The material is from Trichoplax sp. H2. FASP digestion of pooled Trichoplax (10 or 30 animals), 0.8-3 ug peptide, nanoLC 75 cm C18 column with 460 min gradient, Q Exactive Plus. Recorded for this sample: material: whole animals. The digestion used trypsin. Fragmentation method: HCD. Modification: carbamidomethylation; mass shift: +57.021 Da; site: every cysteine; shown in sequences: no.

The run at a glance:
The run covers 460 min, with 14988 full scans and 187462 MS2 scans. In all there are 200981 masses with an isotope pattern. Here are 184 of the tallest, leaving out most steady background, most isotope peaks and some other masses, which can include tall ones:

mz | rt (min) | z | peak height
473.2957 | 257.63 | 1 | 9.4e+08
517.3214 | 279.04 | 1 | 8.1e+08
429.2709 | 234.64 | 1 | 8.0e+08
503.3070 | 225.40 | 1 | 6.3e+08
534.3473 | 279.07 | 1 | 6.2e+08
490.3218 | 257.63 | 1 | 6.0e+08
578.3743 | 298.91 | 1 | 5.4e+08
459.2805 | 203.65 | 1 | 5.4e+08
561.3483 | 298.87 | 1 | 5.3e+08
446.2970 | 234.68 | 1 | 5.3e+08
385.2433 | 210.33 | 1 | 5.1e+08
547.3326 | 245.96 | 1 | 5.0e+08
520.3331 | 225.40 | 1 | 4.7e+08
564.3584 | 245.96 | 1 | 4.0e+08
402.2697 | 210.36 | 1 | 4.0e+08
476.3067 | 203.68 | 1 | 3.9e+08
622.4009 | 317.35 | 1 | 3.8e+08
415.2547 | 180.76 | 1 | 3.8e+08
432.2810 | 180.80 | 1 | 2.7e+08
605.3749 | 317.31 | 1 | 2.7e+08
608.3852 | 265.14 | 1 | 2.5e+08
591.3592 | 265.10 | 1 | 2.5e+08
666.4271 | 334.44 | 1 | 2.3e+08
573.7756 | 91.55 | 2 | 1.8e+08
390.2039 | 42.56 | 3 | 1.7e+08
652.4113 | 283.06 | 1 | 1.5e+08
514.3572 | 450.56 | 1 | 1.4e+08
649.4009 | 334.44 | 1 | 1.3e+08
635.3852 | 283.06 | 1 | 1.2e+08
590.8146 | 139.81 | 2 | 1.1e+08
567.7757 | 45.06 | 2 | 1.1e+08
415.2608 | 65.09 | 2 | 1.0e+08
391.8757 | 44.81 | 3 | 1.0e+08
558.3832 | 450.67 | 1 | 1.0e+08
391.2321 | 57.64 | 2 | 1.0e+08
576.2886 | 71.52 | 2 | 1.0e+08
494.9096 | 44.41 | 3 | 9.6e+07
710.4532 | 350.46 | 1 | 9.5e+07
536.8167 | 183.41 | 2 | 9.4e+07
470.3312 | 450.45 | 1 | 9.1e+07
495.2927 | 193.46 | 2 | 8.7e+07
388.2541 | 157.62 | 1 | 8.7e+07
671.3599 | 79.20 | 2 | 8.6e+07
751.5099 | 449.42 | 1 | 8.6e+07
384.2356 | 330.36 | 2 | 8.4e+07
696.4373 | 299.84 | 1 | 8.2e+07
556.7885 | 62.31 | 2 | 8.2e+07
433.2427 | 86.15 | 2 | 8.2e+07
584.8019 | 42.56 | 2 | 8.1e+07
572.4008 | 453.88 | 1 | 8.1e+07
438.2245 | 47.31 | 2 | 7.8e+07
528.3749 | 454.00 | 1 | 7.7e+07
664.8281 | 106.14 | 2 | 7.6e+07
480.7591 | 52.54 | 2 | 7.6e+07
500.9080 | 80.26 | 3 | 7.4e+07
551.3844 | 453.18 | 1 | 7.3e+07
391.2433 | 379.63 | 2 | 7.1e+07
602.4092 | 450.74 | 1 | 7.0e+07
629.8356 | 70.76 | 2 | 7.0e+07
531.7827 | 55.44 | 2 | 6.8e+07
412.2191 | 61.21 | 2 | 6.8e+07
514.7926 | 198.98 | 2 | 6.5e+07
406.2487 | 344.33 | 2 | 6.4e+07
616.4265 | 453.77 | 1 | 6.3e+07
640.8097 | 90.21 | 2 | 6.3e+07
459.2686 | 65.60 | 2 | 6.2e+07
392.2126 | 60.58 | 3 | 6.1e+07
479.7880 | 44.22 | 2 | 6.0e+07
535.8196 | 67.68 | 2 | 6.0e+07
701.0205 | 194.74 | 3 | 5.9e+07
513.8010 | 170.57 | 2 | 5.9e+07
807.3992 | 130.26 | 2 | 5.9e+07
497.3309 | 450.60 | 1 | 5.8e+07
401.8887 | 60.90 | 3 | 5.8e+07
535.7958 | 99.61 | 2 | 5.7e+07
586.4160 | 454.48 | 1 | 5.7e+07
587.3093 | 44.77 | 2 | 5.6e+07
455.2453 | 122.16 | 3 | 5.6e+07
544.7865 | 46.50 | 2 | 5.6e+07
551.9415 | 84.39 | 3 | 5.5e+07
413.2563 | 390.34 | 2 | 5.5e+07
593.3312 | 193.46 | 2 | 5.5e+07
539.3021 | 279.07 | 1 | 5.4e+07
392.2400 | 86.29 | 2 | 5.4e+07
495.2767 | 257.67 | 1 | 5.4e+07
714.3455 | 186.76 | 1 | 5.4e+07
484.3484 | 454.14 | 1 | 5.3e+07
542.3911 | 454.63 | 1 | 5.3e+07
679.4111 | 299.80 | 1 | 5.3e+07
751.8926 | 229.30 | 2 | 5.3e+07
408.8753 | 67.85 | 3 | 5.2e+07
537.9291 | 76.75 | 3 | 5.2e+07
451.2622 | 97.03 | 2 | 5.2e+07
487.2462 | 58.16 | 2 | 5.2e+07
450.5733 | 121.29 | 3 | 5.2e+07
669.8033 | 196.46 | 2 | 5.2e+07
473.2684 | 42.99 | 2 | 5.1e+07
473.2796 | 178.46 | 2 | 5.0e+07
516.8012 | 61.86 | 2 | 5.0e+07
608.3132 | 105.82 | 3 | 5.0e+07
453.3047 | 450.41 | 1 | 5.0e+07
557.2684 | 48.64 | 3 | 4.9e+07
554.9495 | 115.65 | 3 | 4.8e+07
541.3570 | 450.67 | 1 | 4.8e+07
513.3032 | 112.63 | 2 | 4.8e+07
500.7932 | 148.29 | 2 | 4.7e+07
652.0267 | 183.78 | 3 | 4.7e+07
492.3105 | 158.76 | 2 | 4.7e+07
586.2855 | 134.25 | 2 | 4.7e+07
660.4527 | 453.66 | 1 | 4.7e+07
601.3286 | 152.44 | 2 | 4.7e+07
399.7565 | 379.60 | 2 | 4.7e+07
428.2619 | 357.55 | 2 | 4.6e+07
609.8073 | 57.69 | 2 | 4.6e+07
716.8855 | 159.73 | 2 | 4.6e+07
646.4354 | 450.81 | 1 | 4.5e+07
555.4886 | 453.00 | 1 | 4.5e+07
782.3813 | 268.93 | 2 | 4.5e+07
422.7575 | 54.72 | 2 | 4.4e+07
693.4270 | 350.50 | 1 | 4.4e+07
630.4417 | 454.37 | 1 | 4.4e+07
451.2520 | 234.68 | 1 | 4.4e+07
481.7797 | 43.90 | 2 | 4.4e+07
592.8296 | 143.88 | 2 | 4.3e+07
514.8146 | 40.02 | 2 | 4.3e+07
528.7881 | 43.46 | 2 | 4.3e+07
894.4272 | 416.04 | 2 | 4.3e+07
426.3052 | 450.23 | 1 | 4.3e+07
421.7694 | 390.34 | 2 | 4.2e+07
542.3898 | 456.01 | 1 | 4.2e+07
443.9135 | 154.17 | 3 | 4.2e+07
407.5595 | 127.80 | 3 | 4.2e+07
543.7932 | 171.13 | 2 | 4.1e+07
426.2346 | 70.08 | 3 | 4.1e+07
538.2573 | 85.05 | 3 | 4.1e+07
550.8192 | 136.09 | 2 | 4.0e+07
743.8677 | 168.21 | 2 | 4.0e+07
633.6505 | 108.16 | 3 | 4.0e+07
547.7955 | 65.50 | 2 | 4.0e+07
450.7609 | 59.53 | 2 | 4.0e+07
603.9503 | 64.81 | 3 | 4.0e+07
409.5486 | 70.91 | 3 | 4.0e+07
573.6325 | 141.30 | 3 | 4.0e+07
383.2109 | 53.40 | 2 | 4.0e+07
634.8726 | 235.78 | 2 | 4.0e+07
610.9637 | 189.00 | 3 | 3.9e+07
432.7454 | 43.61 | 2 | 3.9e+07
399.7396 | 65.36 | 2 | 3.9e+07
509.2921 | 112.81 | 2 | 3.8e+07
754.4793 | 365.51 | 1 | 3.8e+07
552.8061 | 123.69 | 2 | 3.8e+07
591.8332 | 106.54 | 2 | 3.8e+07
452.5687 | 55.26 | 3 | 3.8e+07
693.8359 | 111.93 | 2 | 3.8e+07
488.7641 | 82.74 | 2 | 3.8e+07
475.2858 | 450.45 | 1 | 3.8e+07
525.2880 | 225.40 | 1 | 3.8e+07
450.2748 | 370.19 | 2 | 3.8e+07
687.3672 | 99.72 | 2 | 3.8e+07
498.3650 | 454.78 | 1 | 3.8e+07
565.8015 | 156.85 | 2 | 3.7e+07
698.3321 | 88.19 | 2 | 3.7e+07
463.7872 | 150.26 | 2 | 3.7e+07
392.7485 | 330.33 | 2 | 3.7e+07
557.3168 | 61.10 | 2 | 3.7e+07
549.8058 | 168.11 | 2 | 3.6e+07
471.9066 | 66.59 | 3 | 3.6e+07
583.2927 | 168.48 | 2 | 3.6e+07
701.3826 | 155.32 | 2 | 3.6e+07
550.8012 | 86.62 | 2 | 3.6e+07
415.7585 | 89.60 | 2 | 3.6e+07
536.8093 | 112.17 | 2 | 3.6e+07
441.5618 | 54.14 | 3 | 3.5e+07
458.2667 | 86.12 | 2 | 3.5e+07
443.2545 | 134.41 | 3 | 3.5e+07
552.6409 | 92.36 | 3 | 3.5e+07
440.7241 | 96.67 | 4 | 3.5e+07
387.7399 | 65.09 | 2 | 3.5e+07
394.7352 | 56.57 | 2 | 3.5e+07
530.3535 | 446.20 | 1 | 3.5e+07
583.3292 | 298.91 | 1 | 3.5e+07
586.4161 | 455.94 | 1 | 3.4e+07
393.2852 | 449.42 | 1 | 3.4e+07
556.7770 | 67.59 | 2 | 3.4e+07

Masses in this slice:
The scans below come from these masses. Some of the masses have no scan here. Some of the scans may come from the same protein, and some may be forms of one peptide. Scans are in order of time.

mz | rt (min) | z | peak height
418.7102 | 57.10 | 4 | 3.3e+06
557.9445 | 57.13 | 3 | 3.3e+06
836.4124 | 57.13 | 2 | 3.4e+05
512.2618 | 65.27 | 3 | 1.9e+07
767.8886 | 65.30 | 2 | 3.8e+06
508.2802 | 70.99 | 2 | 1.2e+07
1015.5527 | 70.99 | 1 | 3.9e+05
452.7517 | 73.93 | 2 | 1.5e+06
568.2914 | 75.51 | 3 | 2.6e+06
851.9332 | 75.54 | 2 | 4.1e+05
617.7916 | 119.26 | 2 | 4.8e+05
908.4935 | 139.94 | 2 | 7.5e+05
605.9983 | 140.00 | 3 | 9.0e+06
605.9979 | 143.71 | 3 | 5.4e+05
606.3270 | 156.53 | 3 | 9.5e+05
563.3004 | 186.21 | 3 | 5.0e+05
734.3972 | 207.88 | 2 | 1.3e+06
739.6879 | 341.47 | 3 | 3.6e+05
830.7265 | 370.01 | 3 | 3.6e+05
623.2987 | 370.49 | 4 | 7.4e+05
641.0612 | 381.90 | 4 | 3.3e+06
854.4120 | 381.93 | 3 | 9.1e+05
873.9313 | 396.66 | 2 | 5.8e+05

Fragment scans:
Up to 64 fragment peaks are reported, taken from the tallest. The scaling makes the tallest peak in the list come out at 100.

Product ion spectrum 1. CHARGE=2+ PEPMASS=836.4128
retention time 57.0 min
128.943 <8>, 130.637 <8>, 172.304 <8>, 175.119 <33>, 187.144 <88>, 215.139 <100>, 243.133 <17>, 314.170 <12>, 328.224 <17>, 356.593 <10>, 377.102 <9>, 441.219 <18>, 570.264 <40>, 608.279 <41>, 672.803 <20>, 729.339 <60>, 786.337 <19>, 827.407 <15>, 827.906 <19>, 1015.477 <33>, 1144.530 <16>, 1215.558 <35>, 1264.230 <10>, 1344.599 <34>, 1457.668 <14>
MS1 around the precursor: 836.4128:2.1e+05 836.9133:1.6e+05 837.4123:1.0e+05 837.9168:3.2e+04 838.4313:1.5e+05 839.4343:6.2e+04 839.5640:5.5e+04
Best match: TLLEAETKTDEHER
Estimated probability: 0.99
Fragment ions: 175.119: y_1, 187.144: a_2, 215.139: b_2, 243.133: int. LE, 314.170: int. LEA, 328.224: b_3, 441.219: y_3, 570.264: y_4, 608.279: y_10^2, 672.803: y_11^2, 729.339: y_12^2, 786.337: y_6, 827.407: parent-H2O^2, 827.906: parent-NH3^2, 1015.477: y_8, 1144.530: y_9, 1215.558: y_10, 1344.599: y_11, 1457.668: y_12

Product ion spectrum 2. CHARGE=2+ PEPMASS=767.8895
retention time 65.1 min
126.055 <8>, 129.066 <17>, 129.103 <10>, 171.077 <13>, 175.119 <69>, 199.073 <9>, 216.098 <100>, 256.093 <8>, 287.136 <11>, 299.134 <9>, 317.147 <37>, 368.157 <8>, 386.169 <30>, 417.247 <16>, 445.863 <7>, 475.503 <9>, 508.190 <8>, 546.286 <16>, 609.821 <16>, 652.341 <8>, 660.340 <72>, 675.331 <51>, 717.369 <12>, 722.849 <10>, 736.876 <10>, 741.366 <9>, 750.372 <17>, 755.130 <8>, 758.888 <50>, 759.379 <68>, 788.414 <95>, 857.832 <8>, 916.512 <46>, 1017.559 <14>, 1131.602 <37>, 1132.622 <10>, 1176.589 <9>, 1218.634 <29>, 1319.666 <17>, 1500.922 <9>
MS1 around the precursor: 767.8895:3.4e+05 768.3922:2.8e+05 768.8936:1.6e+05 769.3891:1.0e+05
Best match: TNTSNTKLEELER
Estimated probability: 0.99
Fragment ions: 175.119: y_1, 199.073: b_2-NH3, 216.098: b_2, 287.136: y_2-NH3, 299.134: b_3-H2O, 317.147: b_3, 386.169: b_4-H2O, 417.247: y_3, 546.286: y_4, 609.821: y_10^2, 660.340: y_11^2, 675.331: y_5, 717.369: y_12^2, 758.888: parent-H2O^2, 759.379: parent-NH3^2, 788.414: y_6, 916.512: y_7, 1017.559: y_8, 1131.602: y_9, 1218.634: y_10

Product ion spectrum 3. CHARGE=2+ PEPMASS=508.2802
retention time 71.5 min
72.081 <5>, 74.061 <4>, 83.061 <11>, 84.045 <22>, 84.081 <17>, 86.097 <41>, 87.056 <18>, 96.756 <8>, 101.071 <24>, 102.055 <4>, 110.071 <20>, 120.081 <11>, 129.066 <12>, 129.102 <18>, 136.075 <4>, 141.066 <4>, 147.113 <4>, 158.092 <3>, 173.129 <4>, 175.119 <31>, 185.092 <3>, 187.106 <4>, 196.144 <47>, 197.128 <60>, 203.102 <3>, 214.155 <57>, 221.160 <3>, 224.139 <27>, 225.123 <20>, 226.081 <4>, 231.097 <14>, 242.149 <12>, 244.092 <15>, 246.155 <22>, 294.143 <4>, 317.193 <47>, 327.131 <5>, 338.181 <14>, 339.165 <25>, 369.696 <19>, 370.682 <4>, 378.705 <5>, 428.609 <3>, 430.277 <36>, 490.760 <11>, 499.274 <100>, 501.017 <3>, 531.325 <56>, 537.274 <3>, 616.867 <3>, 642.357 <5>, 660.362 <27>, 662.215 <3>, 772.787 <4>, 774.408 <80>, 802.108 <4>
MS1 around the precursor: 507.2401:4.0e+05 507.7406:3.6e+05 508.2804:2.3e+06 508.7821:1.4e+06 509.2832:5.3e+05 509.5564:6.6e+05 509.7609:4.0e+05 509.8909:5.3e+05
Best match: QLNETLAAR
Estimated probability: 0.99
Fragment ions: 74.061: T immonium, 84.045: E-H2O immonium, 86.097: L/I immonium, 87.056: N immonium, 101.071: a_1, 102.055: E immonium, 158.092: y_1-NH3, 175.119: y_1, 203.102: int. ET-CO, 214.155: a_2, 224.139: b_2-H2O, 225.123: b_2-NH3, 226.081: int. NE-H2O, 231.097: int. ET, 242.149: b_2, 244.092: int. NE, 246.155: y_2, 317.193: y_3, 338.181: b_3-H2O, 339.165: b_3-NH3, 378.705: y_7-H2O^2, 430.277: y_4, 499.274: parent-H2O^2, 531.325: y_5, 642.357: y_6-H2O, 660.362: y_6, 774.408: y_7

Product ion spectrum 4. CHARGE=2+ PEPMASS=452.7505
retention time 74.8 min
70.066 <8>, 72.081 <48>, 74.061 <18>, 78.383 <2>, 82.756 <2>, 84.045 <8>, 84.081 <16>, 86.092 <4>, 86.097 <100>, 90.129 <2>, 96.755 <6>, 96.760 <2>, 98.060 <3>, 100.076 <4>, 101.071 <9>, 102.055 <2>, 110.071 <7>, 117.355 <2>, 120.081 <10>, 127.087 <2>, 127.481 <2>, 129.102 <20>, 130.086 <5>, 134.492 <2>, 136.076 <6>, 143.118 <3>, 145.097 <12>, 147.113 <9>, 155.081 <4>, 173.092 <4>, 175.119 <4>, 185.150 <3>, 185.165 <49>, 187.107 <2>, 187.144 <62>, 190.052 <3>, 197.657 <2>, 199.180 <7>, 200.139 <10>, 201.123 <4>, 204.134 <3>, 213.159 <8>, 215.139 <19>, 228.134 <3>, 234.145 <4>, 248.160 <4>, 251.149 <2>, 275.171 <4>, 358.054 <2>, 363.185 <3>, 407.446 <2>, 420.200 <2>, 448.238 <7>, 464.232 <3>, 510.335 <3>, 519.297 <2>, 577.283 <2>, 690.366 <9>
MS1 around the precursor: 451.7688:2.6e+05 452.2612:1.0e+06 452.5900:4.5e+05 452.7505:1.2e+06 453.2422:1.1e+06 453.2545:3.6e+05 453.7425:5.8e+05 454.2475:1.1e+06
Against scan 1, this peptide measures about 767.32 Da lighter. The peaks in common include that scan's b_2. Moved by the same mass: that scan's y_8 to 248.160 (y_2 here), y_10 to 448.238 (y_4 here), y_11 to 577.283 (y_5 here).
Best match: TLLEAETK
Estimated probability: 0.90
Fragment ions: 74.061: a_1, 84.045: E-H2O immonium, 84.081: K-NH3 immonium, 86.097: L/I immonium, 102.055: E immonium, 129.102: y_1-H2O, 130.086: y_1-NH3, 147.113: y_1, 187.144: a_2, 215.139: b_2, 248.160: y_2, 448.238: y_4, 577.283: y_5, 690.366: y_6

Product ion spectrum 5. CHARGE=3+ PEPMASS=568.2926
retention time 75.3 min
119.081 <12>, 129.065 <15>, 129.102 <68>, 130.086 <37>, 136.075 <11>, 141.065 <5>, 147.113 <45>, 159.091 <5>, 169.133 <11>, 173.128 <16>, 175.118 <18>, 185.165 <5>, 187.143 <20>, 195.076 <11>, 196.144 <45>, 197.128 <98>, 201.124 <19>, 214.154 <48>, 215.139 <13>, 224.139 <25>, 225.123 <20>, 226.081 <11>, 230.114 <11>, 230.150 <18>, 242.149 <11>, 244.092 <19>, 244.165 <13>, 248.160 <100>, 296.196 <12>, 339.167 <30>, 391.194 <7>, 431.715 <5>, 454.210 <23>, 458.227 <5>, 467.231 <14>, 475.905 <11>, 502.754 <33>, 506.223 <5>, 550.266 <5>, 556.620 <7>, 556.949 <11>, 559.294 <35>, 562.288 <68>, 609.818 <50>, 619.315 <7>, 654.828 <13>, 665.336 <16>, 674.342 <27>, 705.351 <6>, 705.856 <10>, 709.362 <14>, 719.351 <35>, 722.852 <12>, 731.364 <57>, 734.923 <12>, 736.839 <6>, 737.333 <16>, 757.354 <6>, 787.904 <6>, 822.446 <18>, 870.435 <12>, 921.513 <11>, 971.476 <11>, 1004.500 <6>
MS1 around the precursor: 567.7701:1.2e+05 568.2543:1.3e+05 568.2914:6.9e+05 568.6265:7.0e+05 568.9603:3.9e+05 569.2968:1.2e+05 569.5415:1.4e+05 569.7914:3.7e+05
Best match: QLNETLAAREEAETK
Estimated probability: 0.99
Fragment ions: 129.102: y_1-H2O, 130.086: y_1-NH3, 147.113: y_1, 187.143: int. TL-CO, 197.128: int. TL-H2O, 214.154: a_2, 215.139: int. TL, 224.139: b_2-H2O, 225.123: b_2-NH3, 226.081: int. NE-H2O, 230.150: y_2-H2O, 242.149: b_2, 244.092: int. NE, 248.160: y_2, 339.167: b_3-NH3, 431.715: y_7^2, 458.227: y_8-H2O^2, 467.231: y_8^2, 502.754: y_9^2, 559.294: y_10^2, 562.288: parent-H2O^3, 609.818: y_11^2, 619.315: b_11-H2O^2, 654.828: b_12-H2O^2, 665.336: y_12-H2O^2, 674.342: y_12^2, 719.351: b_13-H2O^2, 722.852: y_13-NH3^2, 731.364: y_13^2, 787.904: y_14^2, 1004.500: y_9

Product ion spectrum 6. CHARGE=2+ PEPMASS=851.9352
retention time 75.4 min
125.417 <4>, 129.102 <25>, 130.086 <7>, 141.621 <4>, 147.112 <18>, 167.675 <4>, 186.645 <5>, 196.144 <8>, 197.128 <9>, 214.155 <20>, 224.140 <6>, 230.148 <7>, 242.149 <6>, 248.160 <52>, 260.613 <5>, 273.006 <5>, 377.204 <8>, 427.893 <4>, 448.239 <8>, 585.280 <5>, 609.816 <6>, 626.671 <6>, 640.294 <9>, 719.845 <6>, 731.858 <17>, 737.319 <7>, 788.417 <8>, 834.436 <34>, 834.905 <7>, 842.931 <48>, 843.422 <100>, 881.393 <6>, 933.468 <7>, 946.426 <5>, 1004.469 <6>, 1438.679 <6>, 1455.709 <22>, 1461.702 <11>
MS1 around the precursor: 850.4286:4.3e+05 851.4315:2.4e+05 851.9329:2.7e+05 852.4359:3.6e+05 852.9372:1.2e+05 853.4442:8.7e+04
The same neutral mass as scan 5, at another charge and at about the same time. The peaks in common include scan 5's b_2, y_1, y_2 and y_11^2.
Best match: QLNETLAAREEAETK
Estimated probability: 0.99
Fragment ions: 129.102: y_1-H2O, 130.086: y_1-NH3, 147.112: y_1, 214.155: a_2, 224.140: b_2-H2O, 230.148: y_2-H2O, 242.149: b_2, 248.160: y_2, 377.204: y_3, 448.239: y_4, 609.816: y_11^2, 719.845: b_13-NH3^2, 842.931: parent-H2O^2, 843.422: parent-NH3^2, 933.468: y_8, 1438.679: b_13-NH3, 1455.709: b_13, 1461.702: y_13

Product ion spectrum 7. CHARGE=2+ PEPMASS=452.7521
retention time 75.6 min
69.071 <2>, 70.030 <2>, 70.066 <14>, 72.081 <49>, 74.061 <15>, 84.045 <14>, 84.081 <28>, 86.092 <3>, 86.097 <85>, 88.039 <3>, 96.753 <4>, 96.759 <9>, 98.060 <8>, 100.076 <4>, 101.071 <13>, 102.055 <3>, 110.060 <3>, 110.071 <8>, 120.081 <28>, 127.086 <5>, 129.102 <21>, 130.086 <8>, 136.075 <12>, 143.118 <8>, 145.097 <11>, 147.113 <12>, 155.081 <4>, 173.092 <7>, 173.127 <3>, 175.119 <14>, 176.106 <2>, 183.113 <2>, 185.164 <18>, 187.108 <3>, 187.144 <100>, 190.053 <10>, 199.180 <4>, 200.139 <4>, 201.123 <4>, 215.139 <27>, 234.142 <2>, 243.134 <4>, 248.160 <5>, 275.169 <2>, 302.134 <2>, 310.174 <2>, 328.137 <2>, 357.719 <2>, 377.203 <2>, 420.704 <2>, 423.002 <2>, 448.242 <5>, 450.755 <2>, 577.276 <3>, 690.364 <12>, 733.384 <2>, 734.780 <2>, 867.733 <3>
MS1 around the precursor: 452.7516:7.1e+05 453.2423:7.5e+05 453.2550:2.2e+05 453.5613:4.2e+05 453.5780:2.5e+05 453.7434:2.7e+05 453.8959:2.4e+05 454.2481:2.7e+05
The same precursor as scan 4. Shared peaks include that scan's b_2, y_1, y_2, y_4, y_5 and y_6.
Best match: TLLEAETK
Estimated probability: 0.99
Fragment ions: 74.061: a_1, 84.045: E-H2O immonium, 84.081: K-NH3 immonium, 86.097: L/I immonium, 102.055: E immonium, 129.102: y_1-H2O, 130.086: y_1-NH3, 147.113: y_1, 187.144: a_2, 215.139: b_2, 243.134: int. LE, 248.160: y_2, 302.134: int. AET, 377.203: y_3, 448.242: y_4, 577.276: y_5, 690.364: y_6

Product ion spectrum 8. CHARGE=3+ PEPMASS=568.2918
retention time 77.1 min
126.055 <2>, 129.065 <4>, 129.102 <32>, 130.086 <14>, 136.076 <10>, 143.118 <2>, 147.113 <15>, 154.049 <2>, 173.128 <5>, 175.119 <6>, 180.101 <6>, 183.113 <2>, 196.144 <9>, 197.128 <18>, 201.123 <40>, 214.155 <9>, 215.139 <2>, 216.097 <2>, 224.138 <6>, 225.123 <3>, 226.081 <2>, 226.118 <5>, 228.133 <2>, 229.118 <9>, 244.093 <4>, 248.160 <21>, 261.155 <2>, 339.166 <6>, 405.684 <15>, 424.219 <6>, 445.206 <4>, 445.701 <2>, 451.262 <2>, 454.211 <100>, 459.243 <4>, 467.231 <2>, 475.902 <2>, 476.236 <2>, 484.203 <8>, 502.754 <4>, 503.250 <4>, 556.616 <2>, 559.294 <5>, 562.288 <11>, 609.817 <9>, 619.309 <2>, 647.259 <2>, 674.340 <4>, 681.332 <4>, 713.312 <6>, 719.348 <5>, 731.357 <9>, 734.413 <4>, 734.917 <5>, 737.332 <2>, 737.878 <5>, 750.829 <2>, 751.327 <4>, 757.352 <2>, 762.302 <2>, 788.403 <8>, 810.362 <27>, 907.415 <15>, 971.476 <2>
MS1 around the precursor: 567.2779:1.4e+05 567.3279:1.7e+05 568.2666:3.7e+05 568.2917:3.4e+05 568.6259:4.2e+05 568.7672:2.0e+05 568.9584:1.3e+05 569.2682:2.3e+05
The same neutral mass as scan 6, in a different charge state, but 2 min later. Shared peaks include that scan's y_1, y_2 and y_11^2.
Best match: QLNETLAAREEAETK
Estimated probability: 0.99
Fragment ions: 129.102: y_1-H2O, 130.086: y_1-NH3, 147.113: y_1, 180.101: y_3-H2O^2, 214.155: a_2, 224.138: b_2-H2O, 225.123: b_2-NH3, 248.160: y_2, 339.166: b_3-NH3, 467.231: y_8^2, 502.754: y_9^2, 559.294: y_10^2, 562.288: parent-H2O^3, 609.817: y_11^2, 619.309: b_11-H2O^2, 674.340: y_12^2, 719.348: b_13-H2O^2, 731.357: y_13^2

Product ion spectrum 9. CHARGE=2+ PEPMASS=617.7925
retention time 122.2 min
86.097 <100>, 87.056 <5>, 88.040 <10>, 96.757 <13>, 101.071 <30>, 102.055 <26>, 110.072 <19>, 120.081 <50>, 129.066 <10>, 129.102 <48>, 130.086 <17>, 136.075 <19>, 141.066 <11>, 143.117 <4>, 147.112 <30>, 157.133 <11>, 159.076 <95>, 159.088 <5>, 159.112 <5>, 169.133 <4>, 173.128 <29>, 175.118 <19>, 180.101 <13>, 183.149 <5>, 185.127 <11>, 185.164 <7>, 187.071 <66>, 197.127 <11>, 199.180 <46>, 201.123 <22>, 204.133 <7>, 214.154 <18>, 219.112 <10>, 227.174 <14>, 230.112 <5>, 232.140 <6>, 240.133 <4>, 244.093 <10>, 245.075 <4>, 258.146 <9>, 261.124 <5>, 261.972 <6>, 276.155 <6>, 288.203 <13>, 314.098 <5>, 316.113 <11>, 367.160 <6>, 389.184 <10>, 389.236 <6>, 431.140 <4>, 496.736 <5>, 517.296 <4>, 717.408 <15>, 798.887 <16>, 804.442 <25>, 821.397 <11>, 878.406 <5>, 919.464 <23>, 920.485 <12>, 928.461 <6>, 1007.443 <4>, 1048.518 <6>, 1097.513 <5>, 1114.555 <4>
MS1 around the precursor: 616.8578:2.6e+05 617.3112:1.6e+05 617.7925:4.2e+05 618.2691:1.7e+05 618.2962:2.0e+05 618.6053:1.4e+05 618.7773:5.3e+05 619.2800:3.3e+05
Best match: DAEDSVTQLEK
Estimated probability: 0.99
Fragment ions: 86.097: L/I immonium, 88.040: a_1, 101.071: Q immonium, 102.055: E immonium, 129.102: y_1-H2O, 130.086: y_1-NH3, 147.112: y_1, 159.076: a_2, 173.128: int. VT-CO, 187.071: b_2, 201.123: int. VT, 230.112: int. TQ, 245.075: int. ED, 258.146: y_2-H2O, 276.155: y_2, 316.113: b_3, 389.236: y_3, 431.140: b_4, 517.296: y_4, 717.408: y_6, 804.442: y_7, 919.464: y_8, 1048.518: y_9

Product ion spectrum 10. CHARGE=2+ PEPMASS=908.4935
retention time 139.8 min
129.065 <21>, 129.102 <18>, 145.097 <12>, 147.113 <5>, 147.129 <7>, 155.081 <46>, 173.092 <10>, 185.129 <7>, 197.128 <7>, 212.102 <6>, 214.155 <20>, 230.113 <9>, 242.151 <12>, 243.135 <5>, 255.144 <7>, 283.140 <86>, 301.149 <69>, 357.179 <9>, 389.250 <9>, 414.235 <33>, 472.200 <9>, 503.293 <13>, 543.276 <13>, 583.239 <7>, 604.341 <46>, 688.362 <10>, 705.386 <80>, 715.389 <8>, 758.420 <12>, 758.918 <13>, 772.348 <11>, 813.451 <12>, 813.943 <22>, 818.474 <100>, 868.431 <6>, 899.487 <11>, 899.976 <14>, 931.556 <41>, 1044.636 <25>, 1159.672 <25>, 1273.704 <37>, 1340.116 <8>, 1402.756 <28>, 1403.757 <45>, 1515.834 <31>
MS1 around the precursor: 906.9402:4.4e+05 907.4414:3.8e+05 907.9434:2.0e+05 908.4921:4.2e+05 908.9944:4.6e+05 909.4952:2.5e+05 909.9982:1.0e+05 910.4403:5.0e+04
Best match: ATQLENDLILTTNNKK
Estimated probability: 0.99
Fragment ions: 129.102: y_1-H2O, 145.097: a_2, 147.113: y_1, 155.081: b_2-H2O, 173.092: b_2, 212.102: int. TQ-H2O, 214.155: int. QL-CO, 230.113: int. TQ, 242.151: int. QL, 243.135: int. LE, 283.140: b_3-H2O, 301.149: b_3, 357.179: int. LEN, 389.250: y_3, 414.235: b_4, 472.200: int. LEND, 503.293: y_4, 543.276: b_5, 604.341: y_5, 688.362: y_6-NH3, 705.386: y_6, 758.420: y_13^2, 758.918: y_13^2 13C, 772.348: b_7, 813.451: y_14-H2O^2, 813.943: y_14-NH3^2, 818.474: y_7, 899.487: parent-H2O^2, 899.976: parent-NH3^2, 931.556: y_8, 1044.636: y_9, 1159.672: y_10, 1273.704: y_11, 1402.756: y_12, 1403.757: y_12 13C, 1515.834: y_13

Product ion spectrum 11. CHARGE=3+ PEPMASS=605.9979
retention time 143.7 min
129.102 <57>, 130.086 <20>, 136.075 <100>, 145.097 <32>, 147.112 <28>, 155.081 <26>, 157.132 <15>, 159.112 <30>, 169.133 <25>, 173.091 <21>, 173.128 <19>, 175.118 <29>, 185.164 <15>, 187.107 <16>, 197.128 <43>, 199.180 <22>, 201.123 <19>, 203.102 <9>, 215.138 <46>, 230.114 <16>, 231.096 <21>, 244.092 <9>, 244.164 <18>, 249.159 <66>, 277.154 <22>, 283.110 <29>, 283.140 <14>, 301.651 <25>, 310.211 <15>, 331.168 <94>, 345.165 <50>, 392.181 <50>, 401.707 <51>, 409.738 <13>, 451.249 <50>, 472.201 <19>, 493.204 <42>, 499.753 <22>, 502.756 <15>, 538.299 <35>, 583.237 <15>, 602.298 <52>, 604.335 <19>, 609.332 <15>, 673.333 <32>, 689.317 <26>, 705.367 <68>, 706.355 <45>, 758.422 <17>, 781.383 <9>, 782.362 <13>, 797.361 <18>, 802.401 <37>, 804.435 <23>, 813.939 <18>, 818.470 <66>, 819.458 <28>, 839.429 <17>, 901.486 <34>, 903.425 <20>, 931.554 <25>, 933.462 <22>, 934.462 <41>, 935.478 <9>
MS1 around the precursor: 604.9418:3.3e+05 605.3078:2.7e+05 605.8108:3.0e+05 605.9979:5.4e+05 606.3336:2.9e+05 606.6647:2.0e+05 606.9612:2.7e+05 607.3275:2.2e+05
Same neutral mass as scan 10, at another charge, but 4 min later. Recurring here: that scan's b_2, y_1, y_5, y_7, y_8 and y_13^2.
Best match: ATQLENDLILTTNNKK
Estimated probability: 0.90
Fragment ions: 129.102: y_1-H2O, 130.086: y_1-NH3, 145.097: a_2, 147.112: y_1, 155.081: b_2-H2O, 173.091: b_2, 283.140: b_3-H2O, 409.738: y_7^2, 604.335: y_5, 758.422: y_13^2, 813.939: y_14-NH3^2, 818.470: y_7, 931.554: y_8

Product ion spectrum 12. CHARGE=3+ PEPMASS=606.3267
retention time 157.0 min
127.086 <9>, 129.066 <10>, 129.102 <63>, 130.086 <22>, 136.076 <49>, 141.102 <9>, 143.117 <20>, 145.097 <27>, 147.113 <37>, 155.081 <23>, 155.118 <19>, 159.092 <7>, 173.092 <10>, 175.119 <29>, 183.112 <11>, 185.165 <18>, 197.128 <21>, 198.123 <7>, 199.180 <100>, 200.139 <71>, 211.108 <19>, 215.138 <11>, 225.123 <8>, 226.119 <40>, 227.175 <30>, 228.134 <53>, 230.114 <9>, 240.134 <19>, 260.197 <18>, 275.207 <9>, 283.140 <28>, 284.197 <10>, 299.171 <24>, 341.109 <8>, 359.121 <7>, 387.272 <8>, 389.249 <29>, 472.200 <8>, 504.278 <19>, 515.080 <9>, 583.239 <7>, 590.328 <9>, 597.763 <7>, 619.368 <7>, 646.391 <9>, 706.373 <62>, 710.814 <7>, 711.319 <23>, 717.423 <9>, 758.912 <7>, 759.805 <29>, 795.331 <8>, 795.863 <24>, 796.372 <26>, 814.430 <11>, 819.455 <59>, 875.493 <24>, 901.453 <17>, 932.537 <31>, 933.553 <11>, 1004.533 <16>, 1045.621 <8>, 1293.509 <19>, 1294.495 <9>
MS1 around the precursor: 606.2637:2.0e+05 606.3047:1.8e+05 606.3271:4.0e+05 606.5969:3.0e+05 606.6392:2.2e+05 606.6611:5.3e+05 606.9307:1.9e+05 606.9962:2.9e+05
Relative to scan 10, the neutral mass is about 0.99 Da heavier. The peaks in common include scan 10's b_2, y_1 and y_3. Moved by the same mass: scan 10's y_4 to 504.278, y_6 to 706.373, y_7 to 819.455, y_8 to 932.537, y_9 to 1045.621.
Best match: ATQLENDLILTTN[Deamidated]NKK
Estimated probability: 0.95
Fragment ions: 129.102: y_1-H2O, 130.086: y_1-NH3, 145.097: a_2, 147.113: y_1, 155.081: b_2-H2O, 173.092: b_2, 275.207: y_2, 283.140: b_3-H2O, 341.109: int. END-H2O, 359.121: int. END, 389.249: y_3, 472.200: int. LEND, 504.278: y_4, 706.373: y_6, 758.912: y_13^2, 814.430: y_14-NH3^2, 819.455: y_7, 932.537: y_8, 1045.621: y_9

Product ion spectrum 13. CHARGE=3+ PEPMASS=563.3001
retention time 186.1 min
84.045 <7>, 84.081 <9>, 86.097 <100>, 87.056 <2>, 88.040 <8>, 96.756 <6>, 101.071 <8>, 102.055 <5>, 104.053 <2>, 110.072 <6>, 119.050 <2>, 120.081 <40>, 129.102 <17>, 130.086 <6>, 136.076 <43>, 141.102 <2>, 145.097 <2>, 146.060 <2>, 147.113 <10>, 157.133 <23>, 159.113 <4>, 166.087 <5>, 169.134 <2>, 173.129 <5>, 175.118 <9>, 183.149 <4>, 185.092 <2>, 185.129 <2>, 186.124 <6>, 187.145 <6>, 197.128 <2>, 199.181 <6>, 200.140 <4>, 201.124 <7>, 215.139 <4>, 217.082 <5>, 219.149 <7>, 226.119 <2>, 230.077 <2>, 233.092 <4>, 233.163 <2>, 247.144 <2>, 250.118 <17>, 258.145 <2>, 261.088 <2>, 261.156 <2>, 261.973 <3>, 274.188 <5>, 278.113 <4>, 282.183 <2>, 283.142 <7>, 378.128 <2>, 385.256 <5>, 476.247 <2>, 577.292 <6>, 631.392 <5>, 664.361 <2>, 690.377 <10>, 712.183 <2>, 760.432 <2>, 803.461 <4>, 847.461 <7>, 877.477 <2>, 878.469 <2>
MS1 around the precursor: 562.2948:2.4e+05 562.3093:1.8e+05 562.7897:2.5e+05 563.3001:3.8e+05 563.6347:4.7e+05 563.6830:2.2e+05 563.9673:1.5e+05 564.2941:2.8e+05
Relative to scan 11, this peptide measures about 128.09 Da lighter. Shared peaks include scan 11's y_1. Moved by the same mass: that scan's y_5 to 476.247 (y_4 here), y_7 to 690.377 (y_6 here), y_8 to 803.461 (y_7 here).
Best match: ATQLENDLILTTNNK
Estimated probability: 0.90
Fragment ions: 84.045: E-H2O immonium, 84.081: K-NH3 immonium, 86.097: L/I immonium, 87.056: N immonium, 88.040: D immonium, 101.071: Q immonium, 102.055: E immonium, 129.102: y_1-H2O, 130.086: y_1-NH3, 145.097: a_2, 147.113: y_1, 261.156: y_2, 283.142: b_3-H2O, 476.247: y_4, 577.292: y_5, 690.377: y_6, 803.461: y_7

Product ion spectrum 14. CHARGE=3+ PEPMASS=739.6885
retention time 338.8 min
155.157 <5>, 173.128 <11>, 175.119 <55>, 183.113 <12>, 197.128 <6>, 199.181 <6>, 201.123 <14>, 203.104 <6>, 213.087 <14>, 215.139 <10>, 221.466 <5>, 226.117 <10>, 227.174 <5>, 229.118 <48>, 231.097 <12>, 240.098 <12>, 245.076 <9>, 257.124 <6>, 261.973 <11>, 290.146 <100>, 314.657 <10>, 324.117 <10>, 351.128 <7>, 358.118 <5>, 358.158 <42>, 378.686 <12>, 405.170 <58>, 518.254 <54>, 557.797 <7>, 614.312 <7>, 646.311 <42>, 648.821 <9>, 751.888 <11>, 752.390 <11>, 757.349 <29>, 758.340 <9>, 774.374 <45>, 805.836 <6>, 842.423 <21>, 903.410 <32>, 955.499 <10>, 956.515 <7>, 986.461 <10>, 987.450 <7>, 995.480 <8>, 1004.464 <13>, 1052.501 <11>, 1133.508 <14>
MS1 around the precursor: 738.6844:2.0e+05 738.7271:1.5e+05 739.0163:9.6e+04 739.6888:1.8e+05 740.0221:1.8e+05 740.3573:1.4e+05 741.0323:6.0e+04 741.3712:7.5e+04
Best match: IDELNKEIEETEQQLDDR
Estimated probability: 0.99
Fragment ions: 175.119: y_1, 201.123: a_2, 203.104: int. ET-CO, 213.087: int. ET-H2O, 229.118: b_2, 231.097: int. ET, 245.076: int. DE, 257.124: int. QQ, 290.146: y_2, 314.657: y_5-H2O^2, 358.158: b_3, 378.686: y_6-H2O^2, 405.170: y_3, 518.254: y_4, 646.311: y_5, 648.821: b_11-H2O^2, 757.349: y_6-NH3, 774.374: y_6, 842.423: b_7, 903.410: y_7, 955.499: b_8, 986.461: y_8-H2O, 987.450: y_8-NH3, 1004.464: y_8, 1052.501: y_17^2, 1133.508: y_9

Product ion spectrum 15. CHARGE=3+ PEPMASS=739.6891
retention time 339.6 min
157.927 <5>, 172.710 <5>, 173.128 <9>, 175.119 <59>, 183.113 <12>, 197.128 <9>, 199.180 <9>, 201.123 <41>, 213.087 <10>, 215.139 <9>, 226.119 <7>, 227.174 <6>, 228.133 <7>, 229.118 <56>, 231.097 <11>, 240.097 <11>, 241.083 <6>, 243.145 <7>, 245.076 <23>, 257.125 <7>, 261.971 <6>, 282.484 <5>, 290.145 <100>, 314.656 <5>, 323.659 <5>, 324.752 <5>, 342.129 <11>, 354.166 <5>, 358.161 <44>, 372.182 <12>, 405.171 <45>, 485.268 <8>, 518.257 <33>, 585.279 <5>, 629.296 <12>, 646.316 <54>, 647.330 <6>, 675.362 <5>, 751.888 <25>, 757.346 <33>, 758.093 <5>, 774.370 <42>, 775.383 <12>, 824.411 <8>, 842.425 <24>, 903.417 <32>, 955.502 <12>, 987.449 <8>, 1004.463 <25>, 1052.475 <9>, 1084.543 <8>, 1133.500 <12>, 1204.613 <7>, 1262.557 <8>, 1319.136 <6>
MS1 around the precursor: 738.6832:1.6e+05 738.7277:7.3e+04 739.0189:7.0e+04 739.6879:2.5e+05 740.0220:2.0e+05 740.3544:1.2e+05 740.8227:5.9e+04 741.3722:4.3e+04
The same precursor as scan 14. Recurring here: scan 14's y_2, y_3, y_4, y_5, y_6, y_7, y_8 and y_9.
Best match: IDELNKEIEETEQQLDDR
Estimated probability: 0.99
Fragment ions: 175.119: y_1, 201.123: a_2, 213.087: int. ET-H2O, 228.133: int. LN, 229.118: b_2, 231.097: int. ET, 243.145: int. NK, 245.076: int. DE, 257.125: int. QQ, 290.145: y_2, 314.656: y_5-H2O^2, 323.659: y_5^2, 358.161: b_3, 405.171: y_3, 485.268: int. ELNK, 518.257: y_4, 585.279: b_5, 629.296: y_5-NH3, 646.316: y_5, 757.346: y_6-NH3, 774.370: y_6, 824.411: b_7-H2O, 842.425: b_7, 903.417: y_7, 955.502: b_8, 987.449: y_8-NH3, 1004.463: y_8, 1052.475: y_17^2, 1084.543: b_9, 1133.500: y_9, 1262.557: y_10

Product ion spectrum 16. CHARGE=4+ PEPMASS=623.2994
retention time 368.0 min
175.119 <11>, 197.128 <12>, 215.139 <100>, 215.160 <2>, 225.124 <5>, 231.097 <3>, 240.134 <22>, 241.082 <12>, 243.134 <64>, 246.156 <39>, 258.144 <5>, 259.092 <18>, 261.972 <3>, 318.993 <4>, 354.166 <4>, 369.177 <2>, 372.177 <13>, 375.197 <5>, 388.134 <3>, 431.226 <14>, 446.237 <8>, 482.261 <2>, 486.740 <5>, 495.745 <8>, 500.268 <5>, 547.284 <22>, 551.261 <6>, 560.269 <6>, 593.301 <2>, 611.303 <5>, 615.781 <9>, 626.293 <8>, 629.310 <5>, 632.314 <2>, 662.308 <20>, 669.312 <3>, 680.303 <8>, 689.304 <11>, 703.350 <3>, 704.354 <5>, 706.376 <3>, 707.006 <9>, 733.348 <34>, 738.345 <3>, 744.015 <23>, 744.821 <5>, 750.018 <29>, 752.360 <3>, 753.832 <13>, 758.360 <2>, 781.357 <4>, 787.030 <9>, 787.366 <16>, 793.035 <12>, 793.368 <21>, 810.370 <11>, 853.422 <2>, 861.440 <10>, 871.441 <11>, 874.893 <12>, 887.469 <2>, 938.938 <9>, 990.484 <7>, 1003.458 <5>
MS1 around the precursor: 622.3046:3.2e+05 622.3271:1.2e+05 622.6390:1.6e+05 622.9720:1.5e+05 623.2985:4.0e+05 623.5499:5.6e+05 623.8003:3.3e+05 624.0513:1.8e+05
Best match: LEELEKELEEEEEKADTAEAR
Estimated probability: 0.99
Fragment ions: 175.119: y_1, 215.139: a_2, 225.124: b_2-H2O, 231.097: int. EE-CO, 240.134: int. EK-H2O, 241.082: int. EE-H2O, 243.134: b_2, 246.156: y_2, 258.144: int. EK, 259.092: int. EE, 354.166: b_3-H2O, 372.177: b_3, 375.197: y_3, 388.134: int. EEE, 431.226: y_8^2, 446.237: y_4, 486.740: y_9-H2O^2, 495.745: y_9^2, 500.268: int. ELEK, 547.284: y_5, 551.261: y_10-H2O^2, 560.269: y_10^2, 615.781: y_11-H2O^2, 626.293: y_16^3, 662.308: y_6, 669.312: y_17^3, 680.303: y_12-H2O^2, 689.304: y_12^2, 707.006: y_18^3, 733.348: y_7, 744.821: y_13-H2O^2, 750.018: y_19^3, 753.832: y_13^2, 793.035: y_20^3, 793.368: y_20^3 13C, 810.370: y_14^2, 853.422: b_7-H2O, 861.440: y_8, 871.441: b_7, 874.893: y_15^2, 938.938: y_16^2, 990.484: y_9, 1003.458: y_17^2

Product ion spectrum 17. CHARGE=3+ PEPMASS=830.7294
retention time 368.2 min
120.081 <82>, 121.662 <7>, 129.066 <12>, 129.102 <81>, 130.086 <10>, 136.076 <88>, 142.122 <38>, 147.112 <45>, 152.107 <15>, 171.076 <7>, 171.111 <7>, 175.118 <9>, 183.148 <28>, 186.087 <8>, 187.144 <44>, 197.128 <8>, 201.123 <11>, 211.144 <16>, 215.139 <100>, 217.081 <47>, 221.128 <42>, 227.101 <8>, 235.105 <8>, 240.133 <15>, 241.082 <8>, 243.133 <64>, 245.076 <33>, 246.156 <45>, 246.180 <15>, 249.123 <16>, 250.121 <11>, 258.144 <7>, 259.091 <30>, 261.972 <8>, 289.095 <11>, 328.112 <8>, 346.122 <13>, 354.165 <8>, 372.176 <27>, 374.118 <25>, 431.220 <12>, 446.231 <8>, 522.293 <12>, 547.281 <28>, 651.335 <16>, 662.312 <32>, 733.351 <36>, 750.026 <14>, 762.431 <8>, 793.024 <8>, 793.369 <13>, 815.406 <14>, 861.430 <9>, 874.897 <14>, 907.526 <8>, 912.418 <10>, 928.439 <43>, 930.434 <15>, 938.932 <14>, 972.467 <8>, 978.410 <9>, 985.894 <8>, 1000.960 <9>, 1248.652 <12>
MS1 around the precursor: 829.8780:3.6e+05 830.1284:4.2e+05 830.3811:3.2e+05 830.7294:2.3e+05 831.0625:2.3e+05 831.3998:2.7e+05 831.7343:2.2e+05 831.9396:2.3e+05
Same neutral mass as scan 16, in a different charge state and at about the same time. Shared peaks include scan 16's y_4, y_5, y_6, y_7, y_8, y_8^2, y_15^2 and y_16^2.
Best match: LEELEKELEEEEEKADTAEAR
Estimated probability: 0.99
Fragment ions: 175.118: y_1, 215.139: a_2, 243.133: b_2, 246.156: y_2, 354.165: b_3-H2O, 372.176: b_3, 431.220: y_8^2, 446.231: y_4, 547.281: y_5, 662.312: y_6, 733.351: y_7, 861.430: y_8, 874.897: y_15^2, 930.434: y_16-NH3^2, 938.932: y_16^2, 972.467: b_16^2

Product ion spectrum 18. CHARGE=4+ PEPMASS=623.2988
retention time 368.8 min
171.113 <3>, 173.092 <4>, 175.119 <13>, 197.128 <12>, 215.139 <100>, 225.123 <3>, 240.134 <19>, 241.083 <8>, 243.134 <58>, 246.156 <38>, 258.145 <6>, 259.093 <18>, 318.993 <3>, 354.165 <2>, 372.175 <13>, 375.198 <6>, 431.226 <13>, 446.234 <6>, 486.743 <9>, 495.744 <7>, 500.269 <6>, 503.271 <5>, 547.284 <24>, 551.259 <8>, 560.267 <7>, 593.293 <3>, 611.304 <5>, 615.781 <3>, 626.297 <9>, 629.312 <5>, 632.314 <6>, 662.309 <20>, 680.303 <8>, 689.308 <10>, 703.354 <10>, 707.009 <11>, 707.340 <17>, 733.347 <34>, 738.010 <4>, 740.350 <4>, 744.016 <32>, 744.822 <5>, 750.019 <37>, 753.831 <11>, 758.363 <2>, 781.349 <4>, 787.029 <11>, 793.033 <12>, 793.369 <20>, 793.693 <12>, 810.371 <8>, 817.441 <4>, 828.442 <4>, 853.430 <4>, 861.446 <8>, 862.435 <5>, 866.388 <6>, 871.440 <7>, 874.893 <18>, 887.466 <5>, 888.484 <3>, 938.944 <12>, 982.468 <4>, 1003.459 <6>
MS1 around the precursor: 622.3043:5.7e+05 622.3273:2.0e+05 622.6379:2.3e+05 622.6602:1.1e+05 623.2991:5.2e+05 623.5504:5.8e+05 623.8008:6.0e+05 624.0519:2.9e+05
Same neutral mass as scan 17, at another charge. The peaks in common include scan 17's y_4, y_5, y_6, y_7, y_8, y_8^2, y_15^2 and y_16^2.
Best match: LEELEKELEEEEEKADTAEAR
Estimated probability: 0.99
Fragment ions: 173.092: int. TA, 175.119: y_1, 215.139: a_2, 225.123: b_2-H2O, 240.134: int. EK-H2O, 241.083: int. EE-H2O, 243.134: b_2, 246.156: y_2, 258.145: int. EK, 259.093: int. EE, 354.165: b_3-H2O, 372.175: b_3, 375.198: y_3, 431.226: y_8^2, 446.234: y_4, 486.743: y_9-H2O^2, 495.744: y_9^2, 500.269: int. ELEK, 547.284: y_5, 551.259: y_10-H2O^2, 560.267: y_10^2, 615.781: y_11-H2O^2, 626.297: y_16^3, 662.309: y_6, 680.303: y_12-H2O^2, 689.308: y_12^2, 707.009: y_18^3, 707.340: y_18^3 13C, 733.347: y_7, 744.822: y_13-H2O^2, 750.019: y_19^3, 753.831: y_13^2, 793.033: y_20^3, 793.369: y_20^3 13C, 810.371: y_14^2, 853.430: b_7-H2O, 861.446: y_8, 866.388: y_15-NH3^2, 871.440: b_7, 874.893: y_15^2, 938.944: y_16^2, 1003.459: y_17^2

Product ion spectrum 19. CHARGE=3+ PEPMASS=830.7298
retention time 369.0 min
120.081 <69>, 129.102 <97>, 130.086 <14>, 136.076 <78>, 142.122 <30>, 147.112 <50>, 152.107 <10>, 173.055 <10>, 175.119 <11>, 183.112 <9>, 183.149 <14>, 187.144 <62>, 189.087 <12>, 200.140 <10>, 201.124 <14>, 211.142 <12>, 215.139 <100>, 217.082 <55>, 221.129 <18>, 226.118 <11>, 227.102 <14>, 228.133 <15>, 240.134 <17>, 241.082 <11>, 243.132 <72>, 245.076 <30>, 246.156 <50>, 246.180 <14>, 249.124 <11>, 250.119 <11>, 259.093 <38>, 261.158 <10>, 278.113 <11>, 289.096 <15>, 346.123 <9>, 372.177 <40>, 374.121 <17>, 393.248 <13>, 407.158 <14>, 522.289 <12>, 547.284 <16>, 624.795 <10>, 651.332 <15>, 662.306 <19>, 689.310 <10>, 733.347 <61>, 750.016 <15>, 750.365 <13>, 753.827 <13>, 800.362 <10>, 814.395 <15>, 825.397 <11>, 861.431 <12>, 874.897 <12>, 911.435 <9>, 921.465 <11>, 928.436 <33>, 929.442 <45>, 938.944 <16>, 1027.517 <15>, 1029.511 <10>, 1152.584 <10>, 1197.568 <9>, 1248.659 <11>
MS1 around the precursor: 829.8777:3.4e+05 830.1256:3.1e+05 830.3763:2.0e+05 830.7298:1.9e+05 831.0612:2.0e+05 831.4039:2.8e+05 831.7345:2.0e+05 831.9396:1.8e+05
Same neutral mass as scan 16, in a different charge state. Recurring here: that scan's y_6, y_7, y_8, y_12^2, y_13^2, y_15^2, y_16^2 and y_19^3.
Best match: LEELEKELEEEEEKADTAEAR
Estimated probability: 0.99
Fragment ions: 175.119: y_1, 215.139: a_2, 243.132: b_2, 246.156: y_2, 372.177: b_3, 547.284: y_5, 624.795: y_11^2, 662.306: y_6, 689.310: y_12^2, 733.347: y_7, 750.016: y_19^3, 753.827: y_13^2, 861.431: y_8, 874.897: y_15^2, 938.944: y_16^2

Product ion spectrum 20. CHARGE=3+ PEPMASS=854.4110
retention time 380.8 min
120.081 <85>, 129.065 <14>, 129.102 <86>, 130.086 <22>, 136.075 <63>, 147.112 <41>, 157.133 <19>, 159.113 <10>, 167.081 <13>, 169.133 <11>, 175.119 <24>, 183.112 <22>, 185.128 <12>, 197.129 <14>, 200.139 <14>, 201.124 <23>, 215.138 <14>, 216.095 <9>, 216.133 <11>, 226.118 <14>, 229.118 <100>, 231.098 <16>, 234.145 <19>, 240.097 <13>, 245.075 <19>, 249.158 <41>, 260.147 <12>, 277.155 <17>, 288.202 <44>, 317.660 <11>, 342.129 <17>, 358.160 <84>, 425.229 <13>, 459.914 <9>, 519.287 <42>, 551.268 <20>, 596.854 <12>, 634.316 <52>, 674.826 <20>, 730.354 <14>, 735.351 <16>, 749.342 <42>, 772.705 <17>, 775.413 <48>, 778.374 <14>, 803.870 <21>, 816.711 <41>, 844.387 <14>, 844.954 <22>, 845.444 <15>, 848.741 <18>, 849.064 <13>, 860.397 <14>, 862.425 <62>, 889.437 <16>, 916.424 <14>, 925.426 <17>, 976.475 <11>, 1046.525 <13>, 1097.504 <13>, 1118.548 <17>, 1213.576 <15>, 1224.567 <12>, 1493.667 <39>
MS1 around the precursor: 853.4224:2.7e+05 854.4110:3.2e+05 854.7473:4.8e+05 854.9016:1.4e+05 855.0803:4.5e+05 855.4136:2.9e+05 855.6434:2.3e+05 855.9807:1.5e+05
Compared with scan 15, the neutral mass is about 344.17 Da heavier. The peaks in common include that scan's b_2 and b_3. Shifted by that mass: scan 15's y_1 to 519.287 (y_4 here), y_2 to 634.316 (y_5 here), y_3 to 749.342 (y_6 here), y_4 to 862.425 (y_7 here), y_6 to 1118.548 (y_9 here).
Best match: IDELNKEIEETEQQLDDRESK
Estimated probability: 0.99
Fragment ions: 129.102: y_1-H2O, 130.086: y_1-NH3, 147.112: y_1, 201.124: a_2, 216.133: y_2-H2O, 229.118: b_2, 231.098: int. ET, 234.145: y_2, 245.075: int. DE, 260.147: y_4^2, 317.660: y_5^2, 358.160: b_3, 519.287: y_4, 551.268: y_9-NH3^2, 634.316: y_5, 674.826: y_11^2, 749.342: y_6, 778.374: y_19^3, 803.870: y_13^2, 816.711: y_20^3, 848.741: parent-NH3^3, 860.397: y_14^2, 862.425: y_7, 916.424: y_15-NH3^2, 1118.548: y_9, 1213.576: b_10, 1224.567: y_20^2

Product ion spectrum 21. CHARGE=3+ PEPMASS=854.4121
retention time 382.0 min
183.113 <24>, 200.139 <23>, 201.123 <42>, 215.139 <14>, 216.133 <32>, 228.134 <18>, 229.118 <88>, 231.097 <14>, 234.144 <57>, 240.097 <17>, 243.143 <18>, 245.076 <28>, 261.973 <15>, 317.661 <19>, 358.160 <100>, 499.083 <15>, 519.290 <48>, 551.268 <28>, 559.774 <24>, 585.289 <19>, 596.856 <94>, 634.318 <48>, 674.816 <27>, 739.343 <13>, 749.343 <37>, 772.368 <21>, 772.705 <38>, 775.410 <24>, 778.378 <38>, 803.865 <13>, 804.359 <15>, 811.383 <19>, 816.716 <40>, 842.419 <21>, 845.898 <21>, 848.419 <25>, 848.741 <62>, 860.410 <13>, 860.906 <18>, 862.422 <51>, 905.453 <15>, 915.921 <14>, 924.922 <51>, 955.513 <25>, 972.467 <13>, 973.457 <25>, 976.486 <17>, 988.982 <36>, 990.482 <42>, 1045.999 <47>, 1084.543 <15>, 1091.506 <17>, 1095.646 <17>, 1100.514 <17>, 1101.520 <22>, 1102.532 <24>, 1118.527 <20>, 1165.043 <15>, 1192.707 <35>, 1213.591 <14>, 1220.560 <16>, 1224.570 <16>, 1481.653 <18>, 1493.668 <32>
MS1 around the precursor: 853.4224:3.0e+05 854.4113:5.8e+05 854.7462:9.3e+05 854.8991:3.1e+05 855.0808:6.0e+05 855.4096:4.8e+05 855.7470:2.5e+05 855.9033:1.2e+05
Same precursor as scan 20. Shared peaks include that scan's y_7, y_9, y_11^2, y_13^2, y_14^2, y_19^3, y_20^2 and y_20^3.
Best match: IDELNKEIEETEQQLDDRESK
Estimated probability: 0.99
Fragment ions: 200.139: int. LN-CO, 201.123: a_2, 216.133: y_2-H2O, 228.134: int. LN, 229.118: b_2, 231.097: int. ET, 234.144: y_2, 243.143: int. NK, 245.076: int. DE, 317.661: y_5^2, 358.160: b_3, 519.290: y_4, 551.268: y_9-NH3^2, 559.774: y_9^2, 585.289: b_5, 634.318: y_5, 674.816: y_11^2, 739.343: y_12^2, 749.343: y_6, 778.378: y_19^3, 803.865: y_13^2, 804.359: y_13^2 13C, 816.716: y_20^3, 842.419: b_7, 848.419: parent-H2O^3, 848.741: parent-NH3^3, 860.410: y_14^2, 860.906: y_14^2 13C, 862.422: y_7, 915.921: y_15-H2O^2, 924.922: y_15^2, 955.513: b_8, 972.467: y_8-H2O, 973.457: y_8-NH3, 988.982: y_16^2, 990.482: y_8, 1045.999: y_17^2, 1084.543: b_9, 1091.506: b_18-NH3^2, 1100.514: y_9-H2O, 1101.520: y_9-NH3, 1102.532: y_18^2, 1118.527: y_9, 1213.591: b_10, 1224.570: y_20^2
Likely co-fragmented peptide: SKSWEDAMEAITGQR/2 at m/z 854.90, with 905.453: y_8, 976.486: y_9, 1220.560: y_11, 1493.668: y_13

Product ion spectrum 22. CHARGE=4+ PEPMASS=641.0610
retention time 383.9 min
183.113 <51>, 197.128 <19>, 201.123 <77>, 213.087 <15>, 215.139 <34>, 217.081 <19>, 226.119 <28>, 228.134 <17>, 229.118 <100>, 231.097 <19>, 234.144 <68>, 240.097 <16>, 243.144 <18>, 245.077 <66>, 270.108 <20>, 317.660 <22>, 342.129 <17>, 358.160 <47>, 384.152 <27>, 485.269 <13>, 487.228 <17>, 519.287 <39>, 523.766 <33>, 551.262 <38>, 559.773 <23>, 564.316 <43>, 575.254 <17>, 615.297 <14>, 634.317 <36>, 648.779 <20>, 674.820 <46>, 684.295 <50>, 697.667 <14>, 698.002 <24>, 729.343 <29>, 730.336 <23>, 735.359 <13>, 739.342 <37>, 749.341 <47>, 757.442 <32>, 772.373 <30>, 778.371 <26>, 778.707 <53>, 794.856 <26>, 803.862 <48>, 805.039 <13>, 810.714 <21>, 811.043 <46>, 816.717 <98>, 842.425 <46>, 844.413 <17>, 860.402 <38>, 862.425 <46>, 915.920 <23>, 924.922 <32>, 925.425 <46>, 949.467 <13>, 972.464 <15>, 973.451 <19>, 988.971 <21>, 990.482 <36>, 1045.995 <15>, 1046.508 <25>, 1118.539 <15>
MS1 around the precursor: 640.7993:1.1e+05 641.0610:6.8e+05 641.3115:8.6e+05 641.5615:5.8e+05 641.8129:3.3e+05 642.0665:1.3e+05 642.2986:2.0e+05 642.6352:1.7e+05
Same neutral mass as scan 21, in a different charge state, but 2 min later. Recurring here: scan 21's y_12^2, y_13^2, y_14^2, y_15^2, y_16^2, y_17^2, y_19^3 and y_20^3.
Best match: IDELNKEIEETEQQLDDRESK
Estimated probability: 0.99
Fragment ions: 201.123: a_2, 213.087: int. ET-H2O, 217.081: int. ES, 228.134: int. LN, 229.118: b_2, 231.097: int. ET, 234.144: y_2, 243.144: int. NK, 245.077: int. DE, 317.660: y_5^2, 358.160: b_3, 485.269: int. ELNK, 487.228: y_8-NH3^2, 519.287: y_4, 551.262: y_9-NH3^2, 559.773: y_9^2, 634.317: y_5, 674.820: y_11^2, 697.667: y_17^3, 698.002: y_17^3 13C, 730.336: y_12-H2O^2, 735.359: y_18^3, 739.342: y_12^2, 749.341: y_6, 778.371: y_19^3, 778.707: y_19^3 13C, 794.856: y_13-H2O^2, 803.862: y_13^2, 816.717: y_20^3, 842.425: b_7, 844.413: y_7-H2O, 860.402: y_14^2, 862.425: y_7, 915.920: y_15-H2O^2, 924.922: y_15^2, 925.425: y_15^2 13C, 972.464: y_8-H2O, 973.451: y_8-NH3, 988.971: y_16^2, 990.482: y_8, 1045.995: y_17^2, 1118.539: y_9

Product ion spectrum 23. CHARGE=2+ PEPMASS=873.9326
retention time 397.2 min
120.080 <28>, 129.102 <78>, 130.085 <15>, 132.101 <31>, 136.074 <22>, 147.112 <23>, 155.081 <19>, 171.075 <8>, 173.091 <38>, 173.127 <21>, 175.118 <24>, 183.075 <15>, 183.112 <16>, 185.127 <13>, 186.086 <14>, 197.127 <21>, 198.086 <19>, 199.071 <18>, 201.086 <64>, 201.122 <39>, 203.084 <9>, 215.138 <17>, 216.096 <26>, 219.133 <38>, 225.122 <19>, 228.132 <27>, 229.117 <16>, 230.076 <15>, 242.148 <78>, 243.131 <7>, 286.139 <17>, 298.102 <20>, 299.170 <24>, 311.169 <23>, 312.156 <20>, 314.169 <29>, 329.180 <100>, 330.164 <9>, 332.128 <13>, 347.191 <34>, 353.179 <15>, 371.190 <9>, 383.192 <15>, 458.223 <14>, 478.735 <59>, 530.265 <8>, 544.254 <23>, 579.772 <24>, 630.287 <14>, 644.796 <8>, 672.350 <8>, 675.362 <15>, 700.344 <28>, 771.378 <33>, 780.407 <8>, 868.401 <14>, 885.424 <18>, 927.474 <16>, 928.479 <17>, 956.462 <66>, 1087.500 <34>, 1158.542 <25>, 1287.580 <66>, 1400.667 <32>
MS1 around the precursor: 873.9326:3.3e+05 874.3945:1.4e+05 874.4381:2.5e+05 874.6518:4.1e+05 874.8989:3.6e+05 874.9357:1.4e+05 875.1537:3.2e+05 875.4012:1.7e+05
Best match: KAEEELANAMAELQSI
Estimated probability: 0.99
Fragment ions: 132.101: y_1, 173.091: int. AE-CO, 183.075: int. AE-H2O, 183.112: b_2-NH3, 185.127: int. LA, 186.086: int. AN, 198.086: int. QS-H2O, 201.086: int. AE, 201.122: y_2-H2O, 203.084: int. AM, 215.138: int. EL-CO, 216.096: int. QS, 219.133: y_2, 225.122: int. EL-H2O, 242.148: int. LQ, 243.131: int. EL, 299.170: int. LAN, 311.169: b_3-H2O, 312.156: b_3-NH3, 314.169: int. ELA, 329.180: b_3, 330.164: y_3-NH3, 332.128: int. MAE, 347.191: y_3, 353.179: int. ELQ-H2O, 371.190: int. ELQ, 458.223: b_4, 478.735: b_9^2, 544.254: b_10^2, 579.772: b_11^2, 672.350: a_6, 700.344: b_6, 771.378: b_7, 868.401: b_8-NH3, 885.424: b_8, 956.462: b_9, 1087.500: b_10, 1158.542: b_11, 1287.580: b_12, 1400.667: b_13

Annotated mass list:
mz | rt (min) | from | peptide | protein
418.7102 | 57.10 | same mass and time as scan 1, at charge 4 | TLLEAETKTDEHER | Tropomyosin (B3S827)
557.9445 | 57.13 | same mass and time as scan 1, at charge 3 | TLLEAETKTDEHER | Tropomyosin (B3S827)
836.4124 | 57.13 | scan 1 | TLLEAETKTDEHER | Tropomyosin (B3S827)
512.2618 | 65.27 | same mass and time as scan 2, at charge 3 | TNTSNTKLEELER | Tropomyosin (B3S827)
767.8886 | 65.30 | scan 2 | TNTSNTKLEELER | Tropomyosin (B3S827)
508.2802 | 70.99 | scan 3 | QLNETLAAR | Tropomyosin (B3S827)
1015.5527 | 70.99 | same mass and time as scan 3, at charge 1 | QLNETLAAR | Tropomyosin (B3S827)
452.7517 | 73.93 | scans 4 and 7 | TLLEAETK | Tropomyosin (B3S827)
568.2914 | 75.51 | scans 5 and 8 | QLNETLAAREEAETK | Tropomyosin (B3S827)
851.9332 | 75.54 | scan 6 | QLNETLAAREEAETK | Tropomyosin (B3S827)
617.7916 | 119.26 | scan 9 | DAEDSVTQLEK | Tropomyosin (B3S827)
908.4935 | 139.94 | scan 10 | ATQLENDLILTTNNKK | Tropomyosin (B3S827)
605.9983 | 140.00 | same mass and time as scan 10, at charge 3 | ATQLENDLILTTNNKK | Tropomyosin (B3S827)
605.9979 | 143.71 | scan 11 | ATQLENDLILTTNNKK | Tropomyosin (B3S827)
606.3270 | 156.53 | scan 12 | ATQLENDLILTTN[Deamidated]NKK | Tropomyosin (B3S827)
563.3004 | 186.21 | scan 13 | ATQLENDLILTTNNK | Tropomyosin (B3S827)
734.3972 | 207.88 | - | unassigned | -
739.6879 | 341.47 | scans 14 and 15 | IDELNKEIEETEQQLDDR | Tropomyosin (B3S827)
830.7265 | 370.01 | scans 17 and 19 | LEELEKELEEEEEKADTAEAR | Tropomyosin (B3S827)
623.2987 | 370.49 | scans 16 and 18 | LEELEKELEEEEEKADTAEAR | Tropomyosin (B3S827)
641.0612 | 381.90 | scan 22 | IDELNKEIEETEQQLDDRESK | Tropomyosin (B3S827)
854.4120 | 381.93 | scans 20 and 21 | IDELNKEIEETEQQLDDRESK | Tropomyosin (B3S827)
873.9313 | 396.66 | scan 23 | KAEEELANAMAELQSI | Tropomyosin (B3S827)

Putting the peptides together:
- Scans 1, 2, 3, 4, 5, 6, 7, 8, 9, 10, 11, 12, 13, 14, 15, 16, 17, 18, 19, 20, 21, 22 and 23: 12 peptides of Tropomyosin (TRIADDRAFT_60383, B3S827, Trichoplax adhaerens). These scans cover residues 43-63, 70-83, 92-119, 127-163, 199-209 and 227-242 of its 242 residues.